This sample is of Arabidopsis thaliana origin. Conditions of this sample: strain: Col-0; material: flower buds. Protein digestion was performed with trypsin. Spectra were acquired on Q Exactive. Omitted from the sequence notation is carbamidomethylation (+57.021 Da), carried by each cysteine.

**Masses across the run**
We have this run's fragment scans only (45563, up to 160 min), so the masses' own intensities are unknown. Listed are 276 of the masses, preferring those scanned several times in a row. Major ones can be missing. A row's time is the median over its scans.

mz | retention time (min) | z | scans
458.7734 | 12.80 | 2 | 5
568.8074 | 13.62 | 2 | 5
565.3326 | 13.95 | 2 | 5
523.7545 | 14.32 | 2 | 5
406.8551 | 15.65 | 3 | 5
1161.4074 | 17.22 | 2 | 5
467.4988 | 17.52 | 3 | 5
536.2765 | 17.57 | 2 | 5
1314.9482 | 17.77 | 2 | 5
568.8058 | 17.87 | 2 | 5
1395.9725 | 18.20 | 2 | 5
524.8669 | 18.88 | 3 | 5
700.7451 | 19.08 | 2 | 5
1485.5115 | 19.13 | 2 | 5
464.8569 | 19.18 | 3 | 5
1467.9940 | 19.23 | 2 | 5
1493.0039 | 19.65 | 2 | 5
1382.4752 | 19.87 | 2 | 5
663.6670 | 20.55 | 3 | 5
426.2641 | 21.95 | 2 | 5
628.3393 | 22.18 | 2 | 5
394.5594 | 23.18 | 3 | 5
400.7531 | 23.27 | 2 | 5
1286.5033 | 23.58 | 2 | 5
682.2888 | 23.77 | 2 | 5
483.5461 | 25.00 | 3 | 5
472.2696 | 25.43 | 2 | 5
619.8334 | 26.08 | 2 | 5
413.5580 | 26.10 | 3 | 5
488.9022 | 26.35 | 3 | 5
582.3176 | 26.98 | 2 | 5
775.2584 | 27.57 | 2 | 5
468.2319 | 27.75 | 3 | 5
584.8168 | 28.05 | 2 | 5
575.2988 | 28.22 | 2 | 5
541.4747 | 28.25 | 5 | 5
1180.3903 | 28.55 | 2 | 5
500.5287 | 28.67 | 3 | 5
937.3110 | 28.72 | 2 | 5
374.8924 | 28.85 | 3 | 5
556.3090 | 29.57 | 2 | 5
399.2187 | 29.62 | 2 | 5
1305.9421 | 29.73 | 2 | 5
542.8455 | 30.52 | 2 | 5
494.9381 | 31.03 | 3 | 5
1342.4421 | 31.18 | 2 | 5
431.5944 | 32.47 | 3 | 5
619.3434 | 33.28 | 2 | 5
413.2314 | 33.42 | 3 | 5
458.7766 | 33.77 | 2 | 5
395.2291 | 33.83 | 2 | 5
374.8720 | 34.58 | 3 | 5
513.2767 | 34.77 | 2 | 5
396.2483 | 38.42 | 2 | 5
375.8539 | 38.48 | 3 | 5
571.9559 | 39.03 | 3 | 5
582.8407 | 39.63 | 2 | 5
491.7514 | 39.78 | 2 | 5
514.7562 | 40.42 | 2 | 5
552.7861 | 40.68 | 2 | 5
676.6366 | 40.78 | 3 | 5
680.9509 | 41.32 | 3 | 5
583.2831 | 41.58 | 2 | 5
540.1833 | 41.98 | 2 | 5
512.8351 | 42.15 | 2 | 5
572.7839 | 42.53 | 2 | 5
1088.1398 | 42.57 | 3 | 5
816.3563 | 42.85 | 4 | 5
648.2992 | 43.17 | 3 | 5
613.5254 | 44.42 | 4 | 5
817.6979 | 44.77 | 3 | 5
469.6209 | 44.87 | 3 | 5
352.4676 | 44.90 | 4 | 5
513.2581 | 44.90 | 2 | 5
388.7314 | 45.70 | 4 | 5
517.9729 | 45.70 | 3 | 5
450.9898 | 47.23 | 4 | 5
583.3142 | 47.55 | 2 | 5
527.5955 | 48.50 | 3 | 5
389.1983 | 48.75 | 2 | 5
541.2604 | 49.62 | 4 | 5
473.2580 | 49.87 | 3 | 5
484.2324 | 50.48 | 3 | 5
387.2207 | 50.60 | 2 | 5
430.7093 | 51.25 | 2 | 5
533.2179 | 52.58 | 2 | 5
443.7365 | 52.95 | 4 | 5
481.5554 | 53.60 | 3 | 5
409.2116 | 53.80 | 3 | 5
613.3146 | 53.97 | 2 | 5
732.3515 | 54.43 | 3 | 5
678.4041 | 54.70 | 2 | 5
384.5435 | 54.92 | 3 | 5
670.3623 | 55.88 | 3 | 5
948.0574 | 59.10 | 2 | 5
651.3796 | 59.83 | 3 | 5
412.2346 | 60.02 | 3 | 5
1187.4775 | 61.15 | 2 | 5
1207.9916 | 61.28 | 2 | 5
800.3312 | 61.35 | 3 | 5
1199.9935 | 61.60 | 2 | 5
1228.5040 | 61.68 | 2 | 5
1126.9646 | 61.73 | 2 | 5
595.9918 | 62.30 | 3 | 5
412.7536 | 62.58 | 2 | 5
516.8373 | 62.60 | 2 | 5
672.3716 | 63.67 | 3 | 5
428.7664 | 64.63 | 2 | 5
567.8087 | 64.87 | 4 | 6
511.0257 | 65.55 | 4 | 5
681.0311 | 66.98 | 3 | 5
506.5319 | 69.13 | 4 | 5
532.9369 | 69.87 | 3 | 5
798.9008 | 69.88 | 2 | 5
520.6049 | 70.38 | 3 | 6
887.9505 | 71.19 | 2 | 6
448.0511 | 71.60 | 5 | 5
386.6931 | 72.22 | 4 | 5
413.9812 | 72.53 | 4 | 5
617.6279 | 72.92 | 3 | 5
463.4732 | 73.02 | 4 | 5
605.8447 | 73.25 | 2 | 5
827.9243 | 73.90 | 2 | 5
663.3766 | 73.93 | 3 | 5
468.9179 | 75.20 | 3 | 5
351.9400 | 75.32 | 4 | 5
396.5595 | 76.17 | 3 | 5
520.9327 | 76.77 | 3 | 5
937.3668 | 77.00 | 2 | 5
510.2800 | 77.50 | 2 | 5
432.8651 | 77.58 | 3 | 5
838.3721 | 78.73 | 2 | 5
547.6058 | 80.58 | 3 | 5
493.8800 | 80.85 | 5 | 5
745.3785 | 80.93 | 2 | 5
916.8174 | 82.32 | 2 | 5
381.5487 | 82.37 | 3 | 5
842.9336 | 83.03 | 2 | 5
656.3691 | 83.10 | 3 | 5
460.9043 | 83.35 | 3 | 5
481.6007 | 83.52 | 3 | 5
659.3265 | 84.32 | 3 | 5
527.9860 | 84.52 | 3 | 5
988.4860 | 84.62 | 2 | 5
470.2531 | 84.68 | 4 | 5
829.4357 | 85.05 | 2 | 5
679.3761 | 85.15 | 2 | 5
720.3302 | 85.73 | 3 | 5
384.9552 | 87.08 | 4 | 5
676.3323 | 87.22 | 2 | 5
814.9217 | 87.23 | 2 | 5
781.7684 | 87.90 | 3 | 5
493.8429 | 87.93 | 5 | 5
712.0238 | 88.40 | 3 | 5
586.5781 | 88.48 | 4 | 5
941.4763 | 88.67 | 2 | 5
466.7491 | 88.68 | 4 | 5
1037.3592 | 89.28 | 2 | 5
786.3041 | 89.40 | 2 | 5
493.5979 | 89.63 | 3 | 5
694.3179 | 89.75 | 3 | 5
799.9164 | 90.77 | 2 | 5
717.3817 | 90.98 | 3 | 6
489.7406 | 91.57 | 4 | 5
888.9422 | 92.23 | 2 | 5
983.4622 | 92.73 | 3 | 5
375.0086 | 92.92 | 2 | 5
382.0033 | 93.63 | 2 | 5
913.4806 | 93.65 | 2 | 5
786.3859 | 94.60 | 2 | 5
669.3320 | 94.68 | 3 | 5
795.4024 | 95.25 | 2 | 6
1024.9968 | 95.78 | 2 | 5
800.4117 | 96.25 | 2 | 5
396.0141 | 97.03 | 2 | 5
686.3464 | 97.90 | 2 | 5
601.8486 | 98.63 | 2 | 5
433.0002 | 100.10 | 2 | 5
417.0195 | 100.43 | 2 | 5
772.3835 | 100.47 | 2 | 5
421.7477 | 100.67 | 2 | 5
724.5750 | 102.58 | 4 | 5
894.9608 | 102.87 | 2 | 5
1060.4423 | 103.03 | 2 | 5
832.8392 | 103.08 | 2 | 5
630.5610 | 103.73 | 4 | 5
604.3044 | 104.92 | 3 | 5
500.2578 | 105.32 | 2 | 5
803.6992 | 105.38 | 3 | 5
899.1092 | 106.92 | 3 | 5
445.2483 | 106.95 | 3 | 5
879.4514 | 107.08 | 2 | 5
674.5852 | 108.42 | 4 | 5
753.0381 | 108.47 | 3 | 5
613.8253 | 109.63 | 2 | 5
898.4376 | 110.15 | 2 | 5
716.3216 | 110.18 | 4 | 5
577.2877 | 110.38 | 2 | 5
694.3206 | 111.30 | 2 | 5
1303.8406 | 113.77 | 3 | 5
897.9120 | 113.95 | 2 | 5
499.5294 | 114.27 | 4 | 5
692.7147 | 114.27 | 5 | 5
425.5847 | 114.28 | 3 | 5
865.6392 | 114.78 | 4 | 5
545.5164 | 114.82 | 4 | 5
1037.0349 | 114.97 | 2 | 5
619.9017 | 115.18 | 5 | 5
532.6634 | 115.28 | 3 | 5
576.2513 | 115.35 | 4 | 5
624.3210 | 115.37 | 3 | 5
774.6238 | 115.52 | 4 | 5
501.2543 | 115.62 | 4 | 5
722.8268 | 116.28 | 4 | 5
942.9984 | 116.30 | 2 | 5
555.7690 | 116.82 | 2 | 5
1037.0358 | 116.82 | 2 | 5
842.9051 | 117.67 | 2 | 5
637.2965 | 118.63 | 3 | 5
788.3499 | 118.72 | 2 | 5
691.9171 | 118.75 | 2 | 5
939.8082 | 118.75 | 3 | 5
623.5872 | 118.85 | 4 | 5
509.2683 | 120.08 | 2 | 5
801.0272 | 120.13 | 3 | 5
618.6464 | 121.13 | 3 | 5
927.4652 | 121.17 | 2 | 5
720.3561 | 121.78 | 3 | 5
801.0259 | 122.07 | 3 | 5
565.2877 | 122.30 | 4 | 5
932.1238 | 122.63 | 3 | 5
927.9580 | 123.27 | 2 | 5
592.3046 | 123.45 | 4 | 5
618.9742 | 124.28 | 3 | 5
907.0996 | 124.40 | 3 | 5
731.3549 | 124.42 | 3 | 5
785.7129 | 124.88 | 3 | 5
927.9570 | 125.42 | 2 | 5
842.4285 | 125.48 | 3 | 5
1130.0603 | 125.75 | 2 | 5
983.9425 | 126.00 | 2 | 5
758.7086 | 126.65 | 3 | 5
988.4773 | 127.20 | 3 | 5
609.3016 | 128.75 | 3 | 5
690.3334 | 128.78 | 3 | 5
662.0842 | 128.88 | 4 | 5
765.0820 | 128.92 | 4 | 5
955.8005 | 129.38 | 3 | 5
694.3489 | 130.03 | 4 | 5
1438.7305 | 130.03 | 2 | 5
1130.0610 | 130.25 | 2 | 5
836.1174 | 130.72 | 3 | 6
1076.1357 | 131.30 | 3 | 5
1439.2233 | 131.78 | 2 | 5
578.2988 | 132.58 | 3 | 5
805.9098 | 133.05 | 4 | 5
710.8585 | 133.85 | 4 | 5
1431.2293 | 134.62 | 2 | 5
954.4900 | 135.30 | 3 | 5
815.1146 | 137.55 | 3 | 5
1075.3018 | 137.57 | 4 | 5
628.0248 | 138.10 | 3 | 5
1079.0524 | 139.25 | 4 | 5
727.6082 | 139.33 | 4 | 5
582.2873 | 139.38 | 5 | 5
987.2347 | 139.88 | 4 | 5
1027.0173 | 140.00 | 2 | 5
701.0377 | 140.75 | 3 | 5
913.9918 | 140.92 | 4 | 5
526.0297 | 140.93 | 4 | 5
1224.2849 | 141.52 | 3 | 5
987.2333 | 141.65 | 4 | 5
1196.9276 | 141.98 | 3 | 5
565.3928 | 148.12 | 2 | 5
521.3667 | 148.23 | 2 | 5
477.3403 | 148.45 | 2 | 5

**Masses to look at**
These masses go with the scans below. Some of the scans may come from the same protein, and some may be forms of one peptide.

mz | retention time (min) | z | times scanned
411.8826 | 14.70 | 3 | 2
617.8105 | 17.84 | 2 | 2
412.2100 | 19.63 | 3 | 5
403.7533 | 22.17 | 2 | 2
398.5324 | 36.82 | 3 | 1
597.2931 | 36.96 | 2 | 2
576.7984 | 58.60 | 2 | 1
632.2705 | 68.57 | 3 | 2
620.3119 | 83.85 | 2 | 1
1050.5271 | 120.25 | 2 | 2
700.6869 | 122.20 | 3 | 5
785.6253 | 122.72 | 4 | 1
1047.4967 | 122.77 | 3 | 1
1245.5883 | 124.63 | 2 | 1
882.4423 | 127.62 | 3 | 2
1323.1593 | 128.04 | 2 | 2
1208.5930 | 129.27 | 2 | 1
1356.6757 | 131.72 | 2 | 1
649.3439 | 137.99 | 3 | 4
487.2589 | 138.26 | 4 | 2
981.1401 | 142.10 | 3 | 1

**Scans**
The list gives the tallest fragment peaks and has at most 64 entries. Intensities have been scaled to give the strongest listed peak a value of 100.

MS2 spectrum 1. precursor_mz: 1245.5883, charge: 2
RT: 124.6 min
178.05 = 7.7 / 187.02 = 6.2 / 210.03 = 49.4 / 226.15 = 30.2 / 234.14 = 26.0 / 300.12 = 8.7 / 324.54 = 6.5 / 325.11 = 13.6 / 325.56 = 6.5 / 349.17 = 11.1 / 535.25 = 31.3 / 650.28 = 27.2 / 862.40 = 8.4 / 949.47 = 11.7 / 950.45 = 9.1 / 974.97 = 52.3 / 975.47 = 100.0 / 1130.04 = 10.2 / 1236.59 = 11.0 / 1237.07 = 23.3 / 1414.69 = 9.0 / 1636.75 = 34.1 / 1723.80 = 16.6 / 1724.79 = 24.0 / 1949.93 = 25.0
Peptide: EISPDPKSPSWTTDSLVDWDSK
Estimated probability: 90%
Protein: Beta-D-glucopyranosyl abscisate beta-glucosidase (BGLU18, Q9SE50)
Assignments:
mz,ion
226.15,int. PK
234.14,y(2)
300.12,int. SPD
349.17,y(3)
535.25,y(4)
650.28,y(5)
862.40,y(15)^2
949.47,y(8)
974.97,y(17)^2
975.47,y(17)^2 iso1
1236.59,parent-H2O^2
1237.07,parent-NH3^2
1636.75,y(14)
1723.80,y(15)
1724.79,b(16)-NH3

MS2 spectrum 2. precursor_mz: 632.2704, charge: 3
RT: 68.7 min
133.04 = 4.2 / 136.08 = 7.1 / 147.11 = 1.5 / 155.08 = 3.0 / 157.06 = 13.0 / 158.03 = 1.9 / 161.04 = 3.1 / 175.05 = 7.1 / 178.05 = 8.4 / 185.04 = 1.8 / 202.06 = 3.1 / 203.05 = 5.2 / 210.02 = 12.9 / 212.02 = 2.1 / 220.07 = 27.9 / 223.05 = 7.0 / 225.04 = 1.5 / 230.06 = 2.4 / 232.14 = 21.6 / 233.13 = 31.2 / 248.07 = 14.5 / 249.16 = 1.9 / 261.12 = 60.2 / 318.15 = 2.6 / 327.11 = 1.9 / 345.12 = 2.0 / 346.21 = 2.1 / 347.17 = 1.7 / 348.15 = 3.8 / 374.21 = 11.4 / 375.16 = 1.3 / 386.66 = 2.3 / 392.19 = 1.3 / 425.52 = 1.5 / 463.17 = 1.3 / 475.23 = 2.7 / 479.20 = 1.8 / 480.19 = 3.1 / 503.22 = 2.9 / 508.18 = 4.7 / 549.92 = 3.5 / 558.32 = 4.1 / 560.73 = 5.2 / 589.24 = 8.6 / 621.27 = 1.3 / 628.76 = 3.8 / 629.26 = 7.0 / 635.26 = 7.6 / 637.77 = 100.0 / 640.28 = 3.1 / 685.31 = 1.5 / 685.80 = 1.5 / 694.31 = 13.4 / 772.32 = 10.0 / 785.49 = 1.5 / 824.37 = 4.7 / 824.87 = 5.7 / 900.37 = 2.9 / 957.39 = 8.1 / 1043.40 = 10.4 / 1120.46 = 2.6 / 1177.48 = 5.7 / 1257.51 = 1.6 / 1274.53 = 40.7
Peptide: CSPYIPGYGQHCQDGR
Estimated probability: 99%
Protein: Beta-D-glucopyranosyl abscisate beta-glucosidase (BGLU18, Q9SE50)
Assignments:
mz,ion
133.04,a(1)
136.08,immonium Y
155.08,int. PG
220.07,a(2)
230.06,b(2)-H2O
232.14,y(2)
233.13,int. PY-CO
248.07,b(2)
261.12,int. PY
318.15,int. PGY
327.11,b(3)-H2O
345.12,b(3)
347.17,y(3)
348.15,int. SPY
374.21,int. PYI
375.16,int. PGYG
386.66,y(6)^2
475.23,y(4)
479.20,y(8)^2
480.19,a(4)
503.22,int. PGYGQ
508.18,b(4)
549.92,y(14)^3
560.73,y(9)^2
589.24,y(10)^2
621.27,b(5)
628.76,y(11)-H2O^2
629.26,y(11)-NH3^2
635.26,y(5)
637.77,y(11)^2
640.28,int. PGYGQH
685.31,y(12)-H2O^2
685.80,y(12)-NH3^2
694.31,y(12)^2
772.32,y(6)
824.37,y(14)^2
824.87,y(14)^2 iso1
900.37,y(7)
957.39,y(8)
1120.46,y(9)
1177.48,y(10)
1257.51,y(11)-NH3
1274.53,y(11)

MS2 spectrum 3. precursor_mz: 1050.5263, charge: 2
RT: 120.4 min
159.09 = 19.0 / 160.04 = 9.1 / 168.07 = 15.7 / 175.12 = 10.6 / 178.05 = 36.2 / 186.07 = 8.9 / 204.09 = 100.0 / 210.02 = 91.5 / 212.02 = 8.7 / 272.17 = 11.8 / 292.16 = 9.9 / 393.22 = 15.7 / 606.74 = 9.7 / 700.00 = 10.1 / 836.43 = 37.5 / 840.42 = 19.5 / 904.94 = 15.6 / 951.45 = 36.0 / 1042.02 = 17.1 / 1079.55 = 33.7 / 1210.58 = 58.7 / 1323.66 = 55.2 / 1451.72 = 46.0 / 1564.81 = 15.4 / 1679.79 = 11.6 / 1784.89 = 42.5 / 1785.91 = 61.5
Peptide: YKEDIQLMKDLNTDAFR
Estimated probability: 99%
Protein: Beta-D-glucopyranosyl abscisate beta-glucosidase (BGLU18, Q9SE50)
Assignments:
mz,ion
175.12,y(1)
292.16,b(2)
393.22,y(3)
836.43,y(7)
840.42,y(14)^2
904.94,y(15)^2
951.45,y(8)
1042.02,parent-NH3^2
1079.55,y(9)
1210.58,y(10)
1323.66,y(11)
1451.72,y(12)
1564.81,y(13)

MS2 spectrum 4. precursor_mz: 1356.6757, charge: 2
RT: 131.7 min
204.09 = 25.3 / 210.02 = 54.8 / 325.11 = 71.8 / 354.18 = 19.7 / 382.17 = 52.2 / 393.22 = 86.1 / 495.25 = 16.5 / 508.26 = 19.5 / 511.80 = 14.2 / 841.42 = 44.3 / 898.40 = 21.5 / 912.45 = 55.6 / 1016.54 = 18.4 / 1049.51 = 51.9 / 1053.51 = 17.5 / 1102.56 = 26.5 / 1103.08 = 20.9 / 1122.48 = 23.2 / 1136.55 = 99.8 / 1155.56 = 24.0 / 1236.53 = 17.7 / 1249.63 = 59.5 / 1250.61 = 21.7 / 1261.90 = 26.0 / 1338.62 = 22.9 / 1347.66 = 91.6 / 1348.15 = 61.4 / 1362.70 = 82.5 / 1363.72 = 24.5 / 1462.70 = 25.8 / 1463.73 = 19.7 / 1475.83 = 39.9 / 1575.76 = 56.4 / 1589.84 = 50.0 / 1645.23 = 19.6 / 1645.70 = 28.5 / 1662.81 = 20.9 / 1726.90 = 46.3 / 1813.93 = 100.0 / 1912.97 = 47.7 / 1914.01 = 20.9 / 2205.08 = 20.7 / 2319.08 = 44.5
Peptide: SGYEAYQVSHNLLLSHAYAVDAFR via the M+1 peak
Estimated probability: 99%
Protein: Beta-D-glucopyranosyl abscisate beta-glucosidase (BGLU18, Q9SE50)
Assignments:
mz,ion
393.22,y(3)
508.26,y(4)
841.42,y(7)
898.40,b(8)
912.45,y(8)
1049.51,y(9)
1102.56,b(20)^2
1122.48,b(10)
1136.55,y(10)
1236.53,b(11)
1249.63,y(11)
1347.66,parent-NH3^2
1362.70,y(12)
1462.70,b(13)
1575.76,b(14)
1589.84,y(14)
1662.81,b(15)
1726.90,y(15)
1813.93,y(16)
1912.97,y(17)
2319.08,b(21)

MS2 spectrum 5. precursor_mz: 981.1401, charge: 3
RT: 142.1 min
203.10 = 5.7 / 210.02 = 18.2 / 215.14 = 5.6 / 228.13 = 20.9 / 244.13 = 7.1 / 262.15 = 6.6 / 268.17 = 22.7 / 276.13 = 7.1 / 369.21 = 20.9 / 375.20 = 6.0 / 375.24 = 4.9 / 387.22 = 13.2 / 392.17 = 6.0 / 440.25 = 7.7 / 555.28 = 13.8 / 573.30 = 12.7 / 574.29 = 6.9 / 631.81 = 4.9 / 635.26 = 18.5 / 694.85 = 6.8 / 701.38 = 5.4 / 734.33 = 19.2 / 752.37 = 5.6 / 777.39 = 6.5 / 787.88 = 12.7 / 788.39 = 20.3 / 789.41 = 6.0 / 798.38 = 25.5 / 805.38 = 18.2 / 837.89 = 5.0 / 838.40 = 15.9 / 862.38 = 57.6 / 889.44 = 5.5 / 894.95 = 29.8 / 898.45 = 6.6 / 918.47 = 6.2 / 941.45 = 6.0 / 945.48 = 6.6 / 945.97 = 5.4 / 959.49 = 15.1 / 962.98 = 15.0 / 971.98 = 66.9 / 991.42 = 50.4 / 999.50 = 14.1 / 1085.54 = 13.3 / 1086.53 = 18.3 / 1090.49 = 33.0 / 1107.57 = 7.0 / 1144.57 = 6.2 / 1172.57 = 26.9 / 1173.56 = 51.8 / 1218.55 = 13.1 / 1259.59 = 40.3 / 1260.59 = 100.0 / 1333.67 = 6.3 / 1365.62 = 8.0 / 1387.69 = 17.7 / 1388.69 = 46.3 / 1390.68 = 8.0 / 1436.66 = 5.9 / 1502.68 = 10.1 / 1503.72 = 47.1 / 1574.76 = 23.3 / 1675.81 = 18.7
Peptide: LNFPEGFIWGTATAAFQVEGAVNEGCR
Estimated probability: 99%
Protein: Beta-D-glucopyranosyl abscisate beta-glucosidase (BGLU18, Q9SE50)
Assignments:
mz,ion
228.13,b(2)
244.13,int. ATA
375.20,b(3)
392.17,y(3)
635.26,y(5)
734.33,y(6)
862.38,y(8)
918.47,b(8)
991.42,y(9)
1086.53,b(9)-H2O
1090.49,y(10)
1218.55,y(11)
1365.62,y(12)
1436.66,y(13)

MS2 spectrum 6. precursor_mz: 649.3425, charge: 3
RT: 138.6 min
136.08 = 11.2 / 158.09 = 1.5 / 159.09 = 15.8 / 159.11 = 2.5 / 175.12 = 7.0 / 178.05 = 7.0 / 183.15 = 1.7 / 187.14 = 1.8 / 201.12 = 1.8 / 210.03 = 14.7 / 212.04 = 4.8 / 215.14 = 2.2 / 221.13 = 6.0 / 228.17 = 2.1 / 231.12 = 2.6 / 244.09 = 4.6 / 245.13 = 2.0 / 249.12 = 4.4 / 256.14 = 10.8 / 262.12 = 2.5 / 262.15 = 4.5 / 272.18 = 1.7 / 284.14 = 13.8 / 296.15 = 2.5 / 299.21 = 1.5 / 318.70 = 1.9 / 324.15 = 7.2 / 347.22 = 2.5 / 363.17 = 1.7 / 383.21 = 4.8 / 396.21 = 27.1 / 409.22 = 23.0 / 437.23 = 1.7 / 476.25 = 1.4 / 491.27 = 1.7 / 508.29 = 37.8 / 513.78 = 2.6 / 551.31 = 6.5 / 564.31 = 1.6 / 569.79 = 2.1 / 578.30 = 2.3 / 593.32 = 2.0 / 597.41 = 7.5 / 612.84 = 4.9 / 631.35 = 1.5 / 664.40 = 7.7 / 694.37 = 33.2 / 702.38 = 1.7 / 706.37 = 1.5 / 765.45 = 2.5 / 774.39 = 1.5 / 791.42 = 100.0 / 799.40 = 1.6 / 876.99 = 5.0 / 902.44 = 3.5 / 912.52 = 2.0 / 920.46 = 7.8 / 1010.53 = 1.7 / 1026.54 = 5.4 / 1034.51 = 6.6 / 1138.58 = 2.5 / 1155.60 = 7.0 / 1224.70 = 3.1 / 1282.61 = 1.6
Peptide: VKHWITFNEPWVFSR
Estimated probability: 99%
Protein: Beta-D-glucopyranosyl abscisate beta-glucosidase (BGLU18, Q9SE50) (or a close relative)
Assignments:
mz,ion
158.09,y(1)-NH3
159.09,immonium W
175.12,y(1)
187.14,int. IT-CO
215.14,int. IT
221.13,int. TF-CO
228.17,b(2)
244.09,int. NE
245.13,y(2)-NH3
249.12,int. TF
256.14,int. PW-CO
262.12,int. FN
262.15,y(2)
284.14,int. PW
296.15,int. HW-CO
324.15,int. HW
347.22,b(3)-H2O
363.17,int. TFN
383.21,int. PWV
396.21,y(6)^2
409.22,y(3)
437.23,int. HWI
476.25,int. ITFN
491.27,y(4)-NH3
508.29,y(4)
513.78,b(8)^2
551.31,b(4)
569.79,b(9)-NH3^2
578.30,b(9)^2
664.40,b(5)
694.37,y(5)
765.45,b(6)
774.39,y(6)-NH3
791.42,y(6)
902.44,y(7)-H2O
912.52,b(7)
920.46,y(7)
1026.54,b(8)
1034.51,y(8)
1138.58,b(9)-NH3
1155.60,b(9)
1282.61,y(10)

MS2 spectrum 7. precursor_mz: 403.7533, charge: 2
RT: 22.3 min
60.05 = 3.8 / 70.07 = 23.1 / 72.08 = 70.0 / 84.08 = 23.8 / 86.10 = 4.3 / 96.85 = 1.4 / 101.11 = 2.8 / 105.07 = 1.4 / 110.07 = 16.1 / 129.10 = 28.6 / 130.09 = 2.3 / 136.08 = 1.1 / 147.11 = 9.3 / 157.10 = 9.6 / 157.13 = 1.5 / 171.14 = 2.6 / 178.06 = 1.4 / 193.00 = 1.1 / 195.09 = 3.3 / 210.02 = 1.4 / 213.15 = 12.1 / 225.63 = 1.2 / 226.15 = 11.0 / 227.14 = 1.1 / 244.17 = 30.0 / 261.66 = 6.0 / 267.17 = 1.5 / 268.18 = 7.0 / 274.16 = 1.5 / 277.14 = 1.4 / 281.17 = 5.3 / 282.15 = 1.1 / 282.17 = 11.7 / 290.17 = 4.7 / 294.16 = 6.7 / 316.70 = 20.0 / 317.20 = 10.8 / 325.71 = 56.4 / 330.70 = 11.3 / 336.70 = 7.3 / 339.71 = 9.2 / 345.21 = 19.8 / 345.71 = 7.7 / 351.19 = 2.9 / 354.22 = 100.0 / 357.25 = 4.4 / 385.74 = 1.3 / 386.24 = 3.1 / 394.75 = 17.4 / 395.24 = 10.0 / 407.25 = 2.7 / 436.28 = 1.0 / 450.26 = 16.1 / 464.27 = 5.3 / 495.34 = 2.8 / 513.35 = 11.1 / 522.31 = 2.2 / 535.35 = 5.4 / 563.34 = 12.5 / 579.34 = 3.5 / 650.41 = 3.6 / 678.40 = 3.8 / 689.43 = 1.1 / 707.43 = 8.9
Peptide: VGHRLPK
Estimated probability: 99%
Protein: Beta-D-glucopyranosyl abscisate beta-glucosidase (BGLU18, Q9SE50) (or a close relative)
Assignments:
mz,ion
70.07,immonium P
72.08,immonium V
84.08,immonium K-NH3
86.10,immonium L/I
101.11,immonium K
110.07,immonium H
129.10,a(2)
130.09,y(1)-NH3
147.11,y(1)
157.10,b(2)
195.09,int. GH
225.63,b(4)^2
226.15,y(2)-H2O
227.14,y(2)-NH3
244.17,y(2)
282.17,b(5)^2
294.16,b(3)
317.20,y(5)-NH3^2
325.71,y(5)^2
330.70,b(6)^2
345.71,y(6)-NH3^2
351.19,int. GHR
354.22,y(6)^2
357.25,y(3)
394.75,parent-H2O^2
395.24,parent-NH3^2
407.25,int. HRL
450.26,b(4)
464.27,int. GHRL
495.34,y(4)-H2O
513.35,y(4)
535.35,a(5)
563.34,b(5)
650.41,y(5)
707.43,y(6)

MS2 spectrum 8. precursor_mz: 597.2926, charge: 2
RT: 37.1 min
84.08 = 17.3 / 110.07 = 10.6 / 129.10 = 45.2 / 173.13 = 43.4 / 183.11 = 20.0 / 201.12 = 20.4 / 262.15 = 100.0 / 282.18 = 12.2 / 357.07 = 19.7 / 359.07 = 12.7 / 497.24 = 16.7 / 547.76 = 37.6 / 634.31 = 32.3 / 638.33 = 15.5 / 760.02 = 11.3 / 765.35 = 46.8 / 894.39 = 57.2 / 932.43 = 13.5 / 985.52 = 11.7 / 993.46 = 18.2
Peptide: VTVEMKEDSR
Estimated probability: 99%
Protein: Double-stranded RNA-binding domain (DsRBD)-containing protein (A_IG005I10.3, F4JHB3)
Assignments:
mz,ion
84.08,immonium K-NH3
173.13,a(2)
183.11,b(2)-H2O
201.12,b(2)
262.15,y(2)
282.18,b(3)-H2O
497.24,y(8)^2
547.76,y(9)^2
634.31,y(5)
765.35,y(6)
894.39,y(7)
932.43,b(8)
993.46,y(8)

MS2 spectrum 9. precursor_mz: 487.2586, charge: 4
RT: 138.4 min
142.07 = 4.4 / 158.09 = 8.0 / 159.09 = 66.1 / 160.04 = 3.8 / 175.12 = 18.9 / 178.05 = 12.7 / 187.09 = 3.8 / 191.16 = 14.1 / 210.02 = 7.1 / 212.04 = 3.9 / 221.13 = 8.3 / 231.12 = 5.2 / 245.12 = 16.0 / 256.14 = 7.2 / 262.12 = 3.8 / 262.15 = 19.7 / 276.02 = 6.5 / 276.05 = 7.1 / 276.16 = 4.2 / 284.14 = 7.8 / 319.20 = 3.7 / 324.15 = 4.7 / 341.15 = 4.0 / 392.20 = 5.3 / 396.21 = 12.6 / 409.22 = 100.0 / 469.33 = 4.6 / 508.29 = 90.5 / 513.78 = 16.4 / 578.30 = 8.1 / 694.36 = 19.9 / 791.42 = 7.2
Same neutral mass as scan 6, in a different charge state and at about the same time. Recurring here: that scan's b(9)^2, y(1), y(2), y(3), y(4), y(5), y(6) and y(6)^2.
Peptide: VKHWITFNEPWVFSR
Estimated probability: 99%
Protein: Beta-D-glucopyranosyl abscisate beta-glucosidase (BGLU18, Q9SE50) (or a close relative)
Assignments:
mz,ion
158.09,y(1)-NH3
159.09,immonium W
175.12,y(1)
245.12,y(2)-NH3
256.14,int. PW-CO
262.15,y(2)
276.16,b(4)^2
284.14,int. PW
324.15,int. HW
341.15,int. NEP
392.20,y(3)-NH3
396.21,y(6)^2
409.22,y(3)
508.29,y(4)
513.78,b(8)^2
578.30,b(9)^2
694.36,y(5)
791.42,y(6)

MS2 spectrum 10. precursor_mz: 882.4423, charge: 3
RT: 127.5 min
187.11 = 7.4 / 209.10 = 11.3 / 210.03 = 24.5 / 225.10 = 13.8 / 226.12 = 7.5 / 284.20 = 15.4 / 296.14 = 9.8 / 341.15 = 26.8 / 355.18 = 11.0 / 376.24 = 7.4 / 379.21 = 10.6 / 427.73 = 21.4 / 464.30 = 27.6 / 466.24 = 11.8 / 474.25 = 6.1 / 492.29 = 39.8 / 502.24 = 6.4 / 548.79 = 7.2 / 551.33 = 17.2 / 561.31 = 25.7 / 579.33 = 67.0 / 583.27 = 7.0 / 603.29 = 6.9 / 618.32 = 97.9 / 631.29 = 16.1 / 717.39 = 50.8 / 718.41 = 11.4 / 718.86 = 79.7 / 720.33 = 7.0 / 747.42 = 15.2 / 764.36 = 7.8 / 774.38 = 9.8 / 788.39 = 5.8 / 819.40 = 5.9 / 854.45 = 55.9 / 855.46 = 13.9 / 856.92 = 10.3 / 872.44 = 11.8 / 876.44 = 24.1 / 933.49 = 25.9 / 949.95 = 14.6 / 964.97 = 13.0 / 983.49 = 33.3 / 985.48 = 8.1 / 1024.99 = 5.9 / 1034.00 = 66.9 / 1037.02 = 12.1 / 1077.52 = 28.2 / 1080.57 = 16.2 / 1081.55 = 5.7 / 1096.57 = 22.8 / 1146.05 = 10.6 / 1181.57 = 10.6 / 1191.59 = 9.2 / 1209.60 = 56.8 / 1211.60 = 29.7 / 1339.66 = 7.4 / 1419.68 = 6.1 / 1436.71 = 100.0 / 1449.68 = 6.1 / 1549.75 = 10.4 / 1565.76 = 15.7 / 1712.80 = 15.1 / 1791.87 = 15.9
Peptide: IGIAHSPAWFEPQDLEHVGGSIER
Estimated probability: 99%
Protein: Beta-D-glucopyranosyl abscisate beta-glucosidase (BGLU18, Q9SE50)
Assignments:
mz,ion
209.10,int. AH
225.10,int. HS
226.12,int. PQ
284.20,b(3)
296.14,int. AHS
341.15,int. PQD
355.18,int. PAW
379.21,int. GIAH
427.73,y(8)^2
464.30,a(5)
492.29,b(5)
502.24,int. PAWF
548.79,y(10)^2
551.33,a(6)
561.31,b(6)-H2O
579.33,b(6)
583.27,int. PQDLE
618.32,y(6)
631.29,int. PAWFE
717.39,y(7)
718.86,y(13)^2
720.33,int. PQDLEH
747.42,b(8)
774.38,y(14)-H2O^2
854.45,y(8)
856.92,y(15)^2
876.44,parent-H2O^3
933.49,b(9)
949.95,y(16)^2
964.97,b(17)^2
983.49,y(9)
985.48,y(17)^2
1024.99,y(18)-H2O^2
1034.00,y(18)^2
1077.52,y(19)^2
1080.57,b(10)
1096.57,y(10)
1146.05,y(20)^2
1181.57,y(21)^2
1191.59,b(11)-H2O
1209.60,b(11)
1211.60,y(11)
1339.66,y(12)
1419.68,y(13)-NH3
1436.71,y(13)
1549.75,b(14)
1565.76,y(14)
1791.87,b(16)

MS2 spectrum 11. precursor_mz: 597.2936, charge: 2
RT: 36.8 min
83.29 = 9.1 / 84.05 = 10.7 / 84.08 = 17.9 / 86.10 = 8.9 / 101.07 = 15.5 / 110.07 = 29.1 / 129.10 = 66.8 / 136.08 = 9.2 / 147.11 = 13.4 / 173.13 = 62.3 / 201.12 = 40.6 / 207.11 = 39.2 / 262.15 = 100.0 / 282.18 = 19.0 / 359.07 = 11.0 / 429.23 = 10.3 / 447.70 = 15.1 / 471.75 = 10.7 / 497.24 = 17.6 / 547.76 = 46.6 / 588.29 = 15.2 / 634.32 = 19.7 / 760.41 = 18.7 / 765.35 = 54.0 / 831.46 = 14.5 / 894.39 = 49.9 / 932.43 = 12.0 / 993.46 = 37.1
Same precursor as scan 8 and at about the same time. The peaks in common include that scan's b(8), y(2), y(5), y(6), y(7), y(8), y(8)^2 and y(9)^2.
Peptide: VTVEMKEDSR
Estimated probability: 99%
Protein: Double-stranded RNA-binding domain (DsRBD)-containing protein (A_IG005I10.3, F4JHB3)
Assignments:
mz,ion
84.05,immonium E-H2O
84.08,immonium K-NH3
173.13,a(2)
201.12,b(2)
262.15,y(2)
282.18,b(3)-H2O
429.23,b(4)
447.70,y(7)^2
497.24,y(8)^2
547.76,y(9)^2
588.29,parent-H2O^2
634.32,y(5)
765.35,y(6)
894.39,y(7)
932.43,b(8)
993.46,y(8)

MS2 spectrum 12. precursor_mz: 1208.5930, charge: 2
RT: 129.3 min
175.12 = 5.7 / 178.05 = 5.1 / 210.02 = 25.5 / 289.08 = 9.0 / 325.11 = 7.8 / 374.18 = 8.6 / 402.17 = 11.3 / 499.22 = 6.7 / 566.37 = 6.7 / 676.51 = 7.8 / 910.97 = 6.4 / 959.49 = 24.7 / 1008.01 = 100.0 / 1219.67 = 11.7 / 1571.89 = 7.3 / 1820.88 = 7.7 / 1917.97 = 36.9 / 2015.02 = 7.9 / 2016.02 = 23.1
Peptide: (ac)-MDLPPPESSSNPISSFSVAQKR
Estimated probability: 90%
Protein: Double-stranded RNA-binding domain (DsRBD)-containing protein (A_IG005I10.3, F4JHB3)
Assignments:
mz,ion
175.12,y(1)
289.08,b(2)
374.18,a(3)
402.17,b(3)
499.22,b(4)
910.97,y(17)^2
959.49,y(18)^2
1008.01,y(19)^2
1219.67,y(11)
1820.88,y(17)
1917.97,y(18)
2015.02,y(19)

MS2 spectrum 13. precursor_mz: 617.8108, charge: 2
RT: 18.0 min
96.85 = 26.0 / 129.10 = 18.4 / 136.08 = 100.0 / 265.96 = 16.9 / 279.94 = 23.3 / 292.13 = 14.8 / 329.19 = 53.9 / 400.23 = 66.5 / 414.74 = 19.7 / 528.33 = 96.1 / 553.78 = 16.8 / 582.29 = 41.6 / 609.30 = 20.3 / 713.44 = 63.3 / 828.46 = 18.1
Peptide: AGYDN(deam)GKKAPGR
Estimated probability: 99%
Protein: Beta-D-glucopyranosyl abscisate beta-glucosidase (BGLU18, Q9SE50)
Assignments:
mz,ion
136.08,immonium Y
292.13,b(3)
329.19,y(3)
400.23,y(4)
414.74,y(8)^2
528.33,y(5)
553.78,y(10)^2
582.29,y(11)^2
609.30,parent-NH3^2
713.44,y(7)
828.46,y(8)

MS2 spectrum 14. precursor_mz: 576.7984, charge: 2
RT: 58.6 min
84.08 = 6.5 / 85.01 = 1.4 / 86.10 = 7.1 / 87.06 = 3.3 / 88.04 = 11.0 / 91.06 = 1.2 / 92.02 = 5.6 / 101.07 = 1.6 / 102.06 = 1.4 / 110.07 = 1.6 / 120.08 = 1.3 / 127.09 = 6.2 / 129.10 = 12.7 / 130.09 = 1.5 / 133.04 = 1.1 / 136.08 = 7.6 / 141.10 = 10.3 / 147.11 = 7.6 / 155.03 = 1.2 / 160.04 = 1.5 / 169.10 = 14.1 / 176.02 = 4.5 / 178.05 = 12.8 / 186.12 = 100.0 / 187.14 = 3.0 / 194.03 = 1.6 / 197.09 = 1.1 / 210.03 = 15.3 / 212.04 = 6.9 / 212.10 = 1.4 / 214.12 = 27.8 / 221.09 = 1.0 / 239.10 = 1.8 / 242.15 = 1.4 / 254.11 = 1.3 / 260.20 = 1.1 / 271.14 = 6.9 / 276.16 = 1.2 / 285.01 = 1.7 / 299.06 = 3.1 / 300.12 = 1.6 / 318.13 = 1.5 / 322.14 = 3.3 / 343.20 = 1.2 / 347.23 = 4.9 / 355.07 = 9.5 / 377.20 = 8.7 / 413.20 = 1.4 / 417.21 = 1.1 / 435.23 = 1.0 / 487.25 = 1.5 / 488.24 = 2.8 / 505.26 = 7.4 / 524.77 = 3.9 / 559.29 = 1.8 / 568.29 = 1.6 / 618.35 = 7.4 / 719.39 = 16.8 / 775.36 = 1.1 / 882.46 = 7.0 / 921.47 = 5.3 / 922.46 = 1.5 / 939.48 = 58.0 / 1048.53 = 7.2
Peptide: NVGYTLQTEK
Estimated probability: 99%
Protein: Double-stranded RNA-binding domain (DsRBD)-containing protein (A_IG005I10.3, F4JHB3)
Assignments:
mz,ion
84.08,immonium K-NH3
86.10,immonium L/I
87.06,a(1)
101.07,immonium Q
102.06,immonium E
129.10,y(1)-H2O
130.09,y(1)-NH3
136.08,immonium Y
147.11,y(1)
186.12,a(2)
197.09,b(2)-NH3
214.12,b(2)
242.15,int. LQ
254.11,b(3)-NH3
271.14,b(3)
276.16,y(2)
322.14,int. GYT
343.20,int. TLQ
377.20,y(3)
435.23,int. GYTL
487.25,y(4)-H2O
488.24,y(4)-NH3
505.26,y(4)
568.29,parent-NH3^2
618.35,y(5)
719.39,y(6)
882.46,y(7)
921.47,y(8)-H2O
922.46,y(8)-NH3
939.48,y(8)

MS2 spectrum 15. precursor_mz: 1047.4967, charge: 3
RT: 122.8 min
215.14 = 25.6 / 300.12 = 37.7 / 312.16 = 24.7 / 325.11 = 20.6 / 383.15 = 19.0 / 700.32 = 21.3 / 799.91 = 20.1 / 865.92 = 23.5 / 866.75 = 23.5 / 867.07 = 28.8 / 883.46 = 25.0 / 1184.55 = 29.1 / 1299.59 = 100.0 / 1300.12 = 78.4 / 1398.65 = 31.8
Peptide: EISPDPKSPSWTTDSLVDWDSKSVDGYK via the M+1 peak
Estimated probability: 60%
Protein: Beta-D-glucopyranosyl abscisate beta-glucosidase (BGLU18, Q9SE50), if the peptide is right
Assignments:
mz,ion
215.14,a(2)
300.12,int. SPD
312.16,b(3)-H2O
883.46,y(8)
1184.55,y(10)
1299.59,y(11)
1398.65,y(12)

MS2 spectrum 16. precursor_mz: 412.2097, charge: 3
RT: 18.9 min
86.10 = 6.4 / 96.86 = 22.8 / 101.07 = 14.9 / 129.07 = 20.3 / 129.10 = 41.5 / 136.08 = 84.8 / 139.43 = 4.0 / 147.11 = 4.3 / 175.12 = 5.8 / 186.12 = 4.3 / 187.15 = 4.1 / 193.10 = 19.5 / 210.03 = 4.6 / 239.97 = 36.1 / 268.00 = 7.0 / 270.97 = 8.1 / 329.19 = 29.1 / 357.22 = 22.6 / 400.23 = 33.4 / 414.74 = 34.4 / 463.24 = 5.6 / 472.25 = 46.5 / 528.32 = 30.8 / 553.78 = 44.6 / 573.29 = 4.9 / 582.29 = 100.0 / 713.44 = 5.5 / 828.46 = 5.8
Same neutral mass as scan 13, in a different charge state. Shared peaks include scan 13's y(3), y(4), y(5), y(7), y(8)^2, y(10)^2 and y(11)^2.
Peptide: AGYDN(deam)GKKAPGR
Estimated probability: 99%
Protein: Beta-D-glucopyranosyl abscisate beta-glucosidase (BGLU18, Q9SE50)
Assignments:
mz,ion
101.07,a(2)
129.07,b(2)
136.08,immonium Y
175.12,y(1)
186.12,int. GK
329.19,y(3)
357.22,y(7)^2
400.23,y(4)
414.74,y(8)^2
463.24,y(9)-H2O^2
472.25,y(9)^2
528.32,y(5)
553.78,y(10)^2
573.29,y(11)-H2O^2
582.29,y(11)^2
713.44,y(7)

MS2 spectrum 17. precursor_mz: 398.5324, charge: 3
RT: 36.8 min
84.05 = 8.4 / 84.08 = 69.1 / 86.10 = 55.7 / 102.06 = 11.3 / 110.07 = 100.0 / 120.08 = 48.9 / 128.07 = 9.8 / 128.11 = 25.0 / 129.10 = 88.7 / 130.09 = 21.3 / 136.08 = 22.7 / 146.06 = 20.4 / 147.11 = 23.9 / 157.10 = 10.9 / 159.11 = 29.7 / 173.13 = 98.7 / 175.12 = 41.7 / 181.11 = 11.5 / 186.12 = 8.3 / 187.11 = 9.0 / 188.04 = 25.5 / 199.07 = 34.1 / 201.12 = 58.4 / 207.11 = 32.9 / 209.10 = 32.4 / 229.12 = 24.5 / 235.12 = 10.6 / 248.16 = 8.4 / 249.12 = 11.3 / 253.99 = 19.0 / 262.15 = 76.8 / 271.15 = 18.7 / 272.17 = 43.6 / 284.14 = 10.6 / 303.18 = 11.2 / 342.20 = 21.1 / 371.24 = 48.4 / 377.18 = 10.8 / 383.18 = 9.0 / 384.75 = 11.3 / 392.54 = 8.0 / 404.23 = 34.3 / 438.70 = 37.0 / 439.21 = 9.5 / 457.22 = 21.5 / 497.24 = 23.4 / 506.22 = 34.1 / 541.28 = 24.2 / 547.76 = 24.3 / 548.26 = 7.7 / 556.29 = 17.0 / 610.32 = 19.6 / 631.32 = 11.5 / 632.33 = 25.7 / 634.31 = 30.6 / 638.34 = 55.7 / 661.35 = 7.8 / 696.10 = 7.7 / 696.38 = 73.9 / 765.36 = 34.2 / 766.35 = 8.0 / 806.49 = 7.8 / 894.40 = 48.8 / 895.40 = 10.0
The same neutral mass as scan 11, in a different charge state and at about the same time. Recurring here: that scan's b(2), y(2), y(5), y(6), y(7), y(8)^2 and y(9)^2.
Peptide: VTVEMKEDSR
Estimated probability: 99%
Protein: Double-stranded RNA-binding domain (DsRBD)-containing protein (A_IG005I10.3, F4JHB3)
Assignments:
mz,ion
84.05,immonium E-H2O
84.08,immonium K-NH3
102.06,immonium E
173.13,a(2)
175.12,y(1)
201.12,b(2)
262.15,y(2)
377.18,y(3)
383.18,y(6)^2
438.70,y(7)-H2O^2
497.24,y(8)^2
506.22,y(4)
547.76,y(9)^2
634.31,y(5)
765.36,y(6)
894.40,y(7)
Likely interfering peptide: HATFVPHTAGR/3 at m/z 398.54, with b(2) 209.10, y(3) 303.18, y(4) 404.23, b(4) 457.22, y(5) 541.28, b(5) 556.29, y(6) 638.34

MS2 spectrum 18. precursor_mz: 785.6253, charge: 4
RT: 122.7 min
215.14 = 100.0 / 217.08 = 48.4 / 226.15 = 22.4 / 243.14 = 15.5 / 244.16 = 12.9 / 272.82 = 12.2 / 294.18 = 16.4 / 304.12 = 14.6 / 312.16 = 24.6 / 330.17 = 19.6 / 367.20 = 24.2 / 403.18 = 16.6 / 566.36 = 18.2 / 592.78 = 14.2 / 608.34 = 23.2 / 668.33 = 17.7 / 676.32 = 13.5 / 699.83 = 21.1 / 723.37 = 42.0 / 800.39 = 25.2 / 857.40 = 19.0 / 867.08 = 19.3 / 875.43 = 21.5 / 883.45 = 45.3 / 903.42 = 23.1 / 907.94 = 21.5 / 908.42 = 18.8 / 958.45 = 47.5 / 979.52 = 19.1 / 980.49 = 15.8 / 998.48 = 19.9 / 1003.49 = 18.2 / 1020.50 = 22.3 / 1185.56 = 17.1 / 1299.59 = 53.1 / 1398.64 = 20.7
Against scan 1, the neutral mass is about 649.31 Da heavier. Moved by the same mass: scan 1's y(2) to 883.45 (y(8) here), y(3) to 998.48 (y(9) here), y(5) to 1299.59 (y(11) here).
Peptide: EISPDPKSPSWTTDSLVDWDSKSVDGYK
Estimated probability: 90%
Protein: Beta-D-glucopyranosyl abscisate beta-glucosidase (BGLU18, Q9SE50)
Assignments:
mz,ion
215.14,a(2)
217.08,int. TD
226.15,int. PK
243.14,b(2)
304.12,int. TDS
312.16,b(3)-H2O
330.17,b(3)
367.20,y(3)
592.78,y(10)^2
668.33,y(6)
699.83,y(12)^2
857.40,y(15)^2
883.45,y(8)
907.94,y(16)^2
958.45,y(17)^2
980.49,y(9)-H2O
998.48,y(9)
1020.50,b(10)-H2O
1299.59,y(11)
1398.64,y(12)

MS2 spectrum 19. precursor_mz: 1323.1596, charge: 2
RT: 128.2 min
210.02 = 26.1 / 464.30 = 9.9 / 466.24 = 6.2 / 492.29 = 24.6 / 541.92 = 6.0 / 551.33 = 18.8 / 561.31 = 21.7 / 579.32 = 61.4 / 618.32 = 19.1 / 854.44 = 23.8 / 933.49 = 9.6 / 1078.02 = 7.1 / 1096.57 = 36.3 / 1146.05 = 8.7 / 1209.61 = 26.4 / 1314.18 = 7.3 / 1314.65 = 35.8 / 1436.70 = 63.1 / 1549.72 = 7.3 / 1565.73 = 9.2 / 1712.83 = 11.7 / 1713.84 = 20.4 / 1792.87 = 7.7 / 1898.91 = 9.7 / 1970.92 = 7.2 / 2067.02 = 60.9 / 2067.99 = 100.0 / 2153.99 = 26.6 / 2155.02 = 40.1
Same neutral mass as scan 10, in a different charge state. Shared peaks include that scan's b(11), b(14), y(6), y(8), y(10), y(13), y(14) and y(20)^2.
Peptide: IGIAHSPAWFEPQDLEHVGGSIER
Estimated probability: 90%
Protein: Beta-D-glucopyranosyl abscisate beta-glucosidase (BGLU18, Q9SE50)
Assignments:
mz,ion
464.30,a(5)
492.29,b(5)
551.33,a(6)
561.31,b(6)-H2O
579.32,b(6)
618.32,y(6)
854.44,y(8)
933.49,b(9)
1096.57,y(10)
1146.05,y(20)^2
1209.61,b(11)
1314.18,parent-H2O^2
1314.65,parent-NH3^2
1436.70,y(13)
1549.72,b(14)
1565.73,y(14)
1712.83,y(15)
1713.84,y(15) iso1
1898.91,y(16)
2067.02,y(18)
2067.99,b(19)-NH3
2153.99,y(19)

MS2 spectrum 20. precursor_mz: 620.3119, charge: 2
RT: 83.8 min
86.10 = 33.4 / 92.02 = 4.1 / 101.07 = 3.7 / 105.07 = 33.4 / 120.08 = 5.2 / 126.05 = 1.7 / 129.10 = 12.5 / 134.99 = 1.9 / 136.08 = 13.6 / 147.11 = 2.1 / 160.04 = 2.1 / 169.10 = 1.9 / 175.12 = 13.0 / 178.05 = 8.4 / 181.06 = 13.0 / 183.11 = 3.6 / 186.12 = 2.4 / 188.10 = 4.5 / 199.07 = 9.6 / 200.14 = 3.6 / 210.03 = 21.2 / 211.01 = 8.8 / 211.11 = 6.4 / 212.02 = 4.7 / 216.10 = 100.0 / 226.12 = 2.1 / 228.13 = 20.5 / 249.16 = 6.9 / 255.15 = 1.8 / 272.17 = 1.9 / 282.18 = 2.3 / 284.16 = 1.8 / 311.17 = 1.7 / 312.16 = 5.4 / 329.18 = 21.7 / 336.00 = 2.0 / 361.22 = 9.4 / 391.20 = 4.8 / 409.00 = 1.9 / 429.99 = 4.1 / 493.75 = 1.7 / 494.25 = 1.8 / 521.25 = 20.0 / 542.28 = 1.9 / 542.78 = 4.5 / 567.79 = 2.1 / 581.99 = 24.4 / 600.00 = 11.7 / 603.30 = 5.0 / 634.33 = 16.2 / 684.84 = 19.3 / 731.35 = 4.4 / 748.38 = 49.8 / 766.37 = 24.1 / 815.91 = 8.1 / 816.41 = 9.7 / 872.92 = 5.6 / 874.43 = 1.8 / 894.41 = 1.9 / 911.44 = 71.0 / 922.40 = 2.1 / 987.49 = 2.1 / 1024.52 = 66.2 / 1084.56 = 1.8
Peptide: SQLYNLCSVR
Estimated probability: 99%
Protein: Double-stranded RNA-binding domain (DsRBD)-containing protein (A_IG005I10.3, F4JHB3)
Assignments:
mz,ion
86.10,immonium L/I
101.07,immonium Q
136.08,immonium Y
175.12,y(1)
188.10,a(2)
199.07,b(2)-NH3
200.14,int. NL-CO
216.10,b(2)
228.13,int. NL
311.17,b(3)-H2O
312.16,b(3)-NH3
329.18,b(3)
361.22,y(3)
391.20,int. LYN
521.25,y(4)
567.79,y(9)-H2O^2
634.33,y(5)
731.35,y(6)-NH3
748.38,y(6)
894.41,y(7)-NH3
911.44,y(7)
1024.52,y(8)

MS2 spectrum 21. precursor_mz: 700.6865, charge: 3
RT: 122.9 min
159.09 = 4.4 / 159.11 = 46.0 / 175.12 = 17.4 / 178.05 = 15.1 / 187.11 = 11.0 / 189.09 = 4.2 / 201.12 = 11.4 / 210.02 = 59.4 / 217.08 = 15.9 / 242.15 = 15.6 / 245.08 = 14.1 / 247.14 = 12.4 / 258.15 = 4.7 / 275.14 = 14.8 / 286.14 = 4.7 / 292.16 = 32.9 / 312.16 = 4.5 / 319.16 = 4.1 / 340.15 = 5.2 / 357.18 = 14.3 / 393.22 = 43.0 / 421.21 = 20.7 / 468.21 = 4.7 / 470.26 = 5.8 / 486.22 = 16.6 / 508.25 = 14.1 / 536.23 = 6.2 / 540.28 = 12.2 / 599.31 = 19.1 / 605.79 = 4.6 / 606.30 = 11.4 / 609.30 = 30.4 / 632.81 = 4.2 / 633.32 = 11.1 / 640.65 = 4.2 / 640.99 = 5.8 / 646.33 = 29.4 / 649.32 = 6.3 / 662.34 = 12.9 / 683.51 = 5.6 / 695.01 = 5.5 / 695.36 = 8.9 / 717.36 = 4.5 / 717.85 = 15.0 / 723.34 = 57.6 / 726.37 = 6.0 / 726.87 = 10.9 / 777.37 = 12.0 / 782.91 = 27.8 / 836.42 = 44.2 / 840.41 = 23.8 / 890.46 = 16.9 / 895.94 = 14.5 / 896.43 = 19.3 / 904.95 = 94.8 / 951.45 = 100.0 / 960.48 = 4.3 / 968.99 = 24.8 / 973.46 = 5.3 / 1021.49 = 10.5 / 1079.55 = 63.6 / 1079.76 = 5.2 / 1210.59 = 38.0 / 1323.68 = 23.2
Same neutral mass as scan 3, in a different charge state, but 2 min later. Shared peaks include scan 3's y(1), y(3), y(7), y(8), y(9), y(10), y(14)^2 and y(15)^2.
Peptide: YKEDIQLMKDLNTDAFR
Estimated probability: 99%
Protein: Beta-D-glucopyranosyl abscisate beta-glucosidase (BGLU18, Q9SE50)
Assignments:
mz,ion
175.12,y(1)
189.09,int. TD-CO
217.08,int. TD
242.15,int. IQ
245.08,int. ED
258.15,int. KE
275.14,b(2)-NH3
292.16,b(2)
357.18,int. DIQ
393.22,y(3)
421.21,b(3)
470.26,int. DIQL
486.22,int. EDIQ
508.25,y(4)
536.23,b(4)
540.28,y(9)^2
605.79,y(10)^2
609.30,y(5)
632.81,b(10)^2
646.33,y(16)^3
649.32,b(5)
662.34,y(11)^2
695.01,parent-NH3^3
717.36,y(12)-H2O^2
717.85,y(12)-NH3^2
723.34,y(6)
726.37,y(12)^2
777.37,b(6)
782.91,y(13)^2
836.42,y(7)
840.41,y(14)^2
890.46,b(7)
895.94,y(15)-H2O^2
896.43,y(15)-NH3^2
904.95,y(15)^2
951.45,y(8)
960.48,y(16)-NH3^2
968.99,y(16)^2
1021.49,b(8)
1079.55,y(9)
1210.59,y(10)

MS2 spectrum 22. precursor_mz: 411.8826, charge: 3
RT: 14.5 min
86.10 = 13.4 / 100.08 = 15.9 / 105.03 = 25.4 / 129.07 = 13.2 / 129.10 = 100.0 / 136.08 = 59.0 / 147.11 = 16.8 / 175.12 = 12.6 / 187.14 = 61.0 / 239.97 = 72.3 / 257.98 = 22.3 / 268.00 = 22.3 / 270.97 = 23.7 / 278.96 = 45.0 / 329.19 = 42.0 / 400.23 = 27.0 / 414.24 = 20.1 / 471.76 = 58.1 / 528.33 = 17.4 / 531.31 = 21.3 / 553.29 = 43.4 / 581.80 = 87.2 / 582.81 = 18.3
Compared with scan 13, the neutral mass is about 0.98 Da lighter. Recurring here: that scan's y(3), y(4) and y(5). Shifted by that mass, divided by the ion's charge: scan 13's y(8)^2 to 414.24, y(10)^2 to 553.29, y(11)^2 to 581.80.
Peptide: AGYDNGKKAPGR
Estimated probability: 99%
Protein: Beta-D-glucopyranosyl abscisate beta-glucosidase (BGLU18, Q9SE50)
Assignments:
mz,ion
129.07,b(2)
136.08,immonium Y
175.12,y(1)
329.19,y(3)
400.23,y(4)
414.24,y(8)^2
471.76,y(9)^2
528.33,y(5)
553.29,y(10)^2
581.80,y(11)^2

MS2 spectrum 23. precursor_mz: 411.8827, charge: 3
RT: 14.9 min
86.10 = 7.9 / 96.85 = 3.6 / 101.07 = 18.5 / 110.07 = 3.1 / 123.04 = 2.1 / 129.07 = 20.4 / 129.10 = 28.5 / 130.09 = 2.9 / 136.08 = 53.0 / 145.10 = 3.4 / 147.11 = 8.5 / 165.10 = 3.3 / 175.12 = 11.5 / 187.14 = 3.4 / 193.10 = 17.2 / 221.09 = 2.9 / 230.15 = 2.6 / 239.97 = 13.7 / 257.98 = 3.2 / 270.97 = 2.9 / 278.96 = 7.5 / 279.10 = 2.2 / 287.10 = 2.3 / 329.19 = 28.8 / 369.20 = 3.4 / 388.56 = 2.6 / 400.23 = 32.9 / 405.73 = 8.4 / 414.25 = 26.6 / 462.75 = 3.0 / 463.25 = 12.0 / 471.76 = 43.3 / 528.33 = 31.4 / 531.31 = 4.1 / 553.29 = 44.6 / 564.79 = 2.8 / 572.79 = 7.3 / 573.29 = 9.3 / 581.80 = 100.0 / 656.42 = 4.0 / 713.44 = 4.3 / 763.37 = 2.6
Same precursor as scan 22 and at about the same time. The peaks in common include that scan's y(1), y(3), y(4), y(5), y(8)^2, y(9)^2, y(10)^2 and y(11)^2.
Peptide: AGYDNGKKAPGR
Estimated probability: 99%
Protein: Beta-D-glucopyranosyl abscisate beta-glucosidase (BGLU18, Q9SE50)
Assignments:
mz,ion
101.07,a(2)
129.07,b(2)
136.08,immonium Y
165.10,y(3)^2
175.12,y(1)
193.10,int. GY-CO
221.09,int. GY
279.10,int. YD
287.10,int. DNG
329.19,y(3)
369.20,y(10)^3
400.23,y(4)
405.73,y(8)-NH3^2
414.25,y(8)^2
462.75,y(9)-H2O^2
463.25,y(9)-NH3^2
471.76,y(9)^2
528.33,y(5)
553.29,y(10)^2
572.79,y(11)-H2O^2
573.29,y(11)-NH3^2
581.80,y(11)^2
656.42,y(6)
713.44,y(7)

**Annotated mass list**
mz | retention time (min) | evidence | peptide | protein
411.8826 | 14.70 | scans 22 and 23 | AGYDNGKKAPGR | BGLU18
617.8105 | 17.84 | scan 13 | AGYDN(deam)GKKAPGR | BGLU18
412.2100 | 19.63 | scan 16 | AGYDN(deam)GKKAPGR | BGLU18
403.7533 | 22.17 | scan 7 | VGHRLPK | BGLU18 (or a close relative)
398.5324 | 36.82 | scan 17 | VTVEMKEDSR | Double-stranded RNA-binding domain (DsRBD)-containing protein (F4JHB3)
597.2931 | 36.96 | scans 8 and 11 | VTVEMKEDSR | Double-stranded RNA-binding domain (DsRBD)-containing protein (F4JHB3)
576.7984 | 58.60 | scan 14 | NVGYTLQTEK | Double-stranded RNA-binding domain (DsRBD)-containing protein (F4JHB3)
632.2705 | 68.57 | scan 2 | CSPYIPGYGQHCQDGR | BGLU18
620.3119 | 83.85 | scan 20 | SQLYNLCSVR | Double-stranded RNA-binding domain (DsRBD)-containing protein (F4JHB3)
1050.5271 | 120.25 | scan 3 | YKEDIQLMKDLNTDAFR | BGLU18
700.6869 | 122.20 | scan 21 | YKEDIQLMKDLNTDAFR | BGLU18
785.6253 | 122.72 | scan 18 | EISPDPKSPSWTTDSLVDWDSKSVDGYK | BGLU18
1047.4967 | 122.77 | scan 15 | EISPDPKSPSWTTDSLVDWDSKSVDGYK via the M+1 peak (uncertain) | BGLU18, if the peptide is right
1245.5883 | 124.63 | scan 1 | EISPDPKSPSWTTDSLVDWDSK | BGLU18
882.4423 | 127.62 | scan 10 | IGIAHSPAWFEPQDLEHVGGSIER | BGLU18
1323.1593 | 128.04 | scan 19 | IGIAHSPAWFEPQDLEHVGGSIER | BGLU18
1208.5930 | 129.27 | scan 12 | (ac)-MDLPPPESSSNPISSFSVAQKR | Double-stranded RNA-binding domain (DsRBD)-containing protein (F4JHB3)
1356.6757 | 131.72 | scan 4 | SGYEAYQVSHNLLLSHAYAVDAFR via the M+1 peak | BGLU18
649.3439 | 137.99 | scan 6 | VKHWITFNEPWVFSR | BGLU18 (or a close relative)
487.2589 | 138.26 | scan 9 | VKHWITFNEPWVFSR | BGLU18 (or a close relative)
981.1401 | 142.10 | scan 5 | LNFPEGFIWGTATAAFQVEGAVNEGCR | BGLU18

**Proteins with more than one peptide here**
- Scans 1, 2, 3, 4, 5, 6, 7, 9, 10, 13, 16, 18, 19, 21, 22 and 23: 10 peptides of Beta-D-glucopyranosyl abscisate beta-glucosidase (BGLU18, Q9SE50). These scans cover residues 42-68, 99-115, 199-265, 275-298, 324-330 and 358-385 of its 528 residues. 2 of the peptides could also come from a close relative. Scan 15 may belong here too.
- Scans 8, 11, 12, 14, 17 and 20: 4 peptides of Double-stranded RNA-binding domain (DsRBD)-containing protein (A_IG005I10.3, F4JHB3). These scans cover residues 1-22, 87-96, 120-129 and 160-169 of its 190 residues.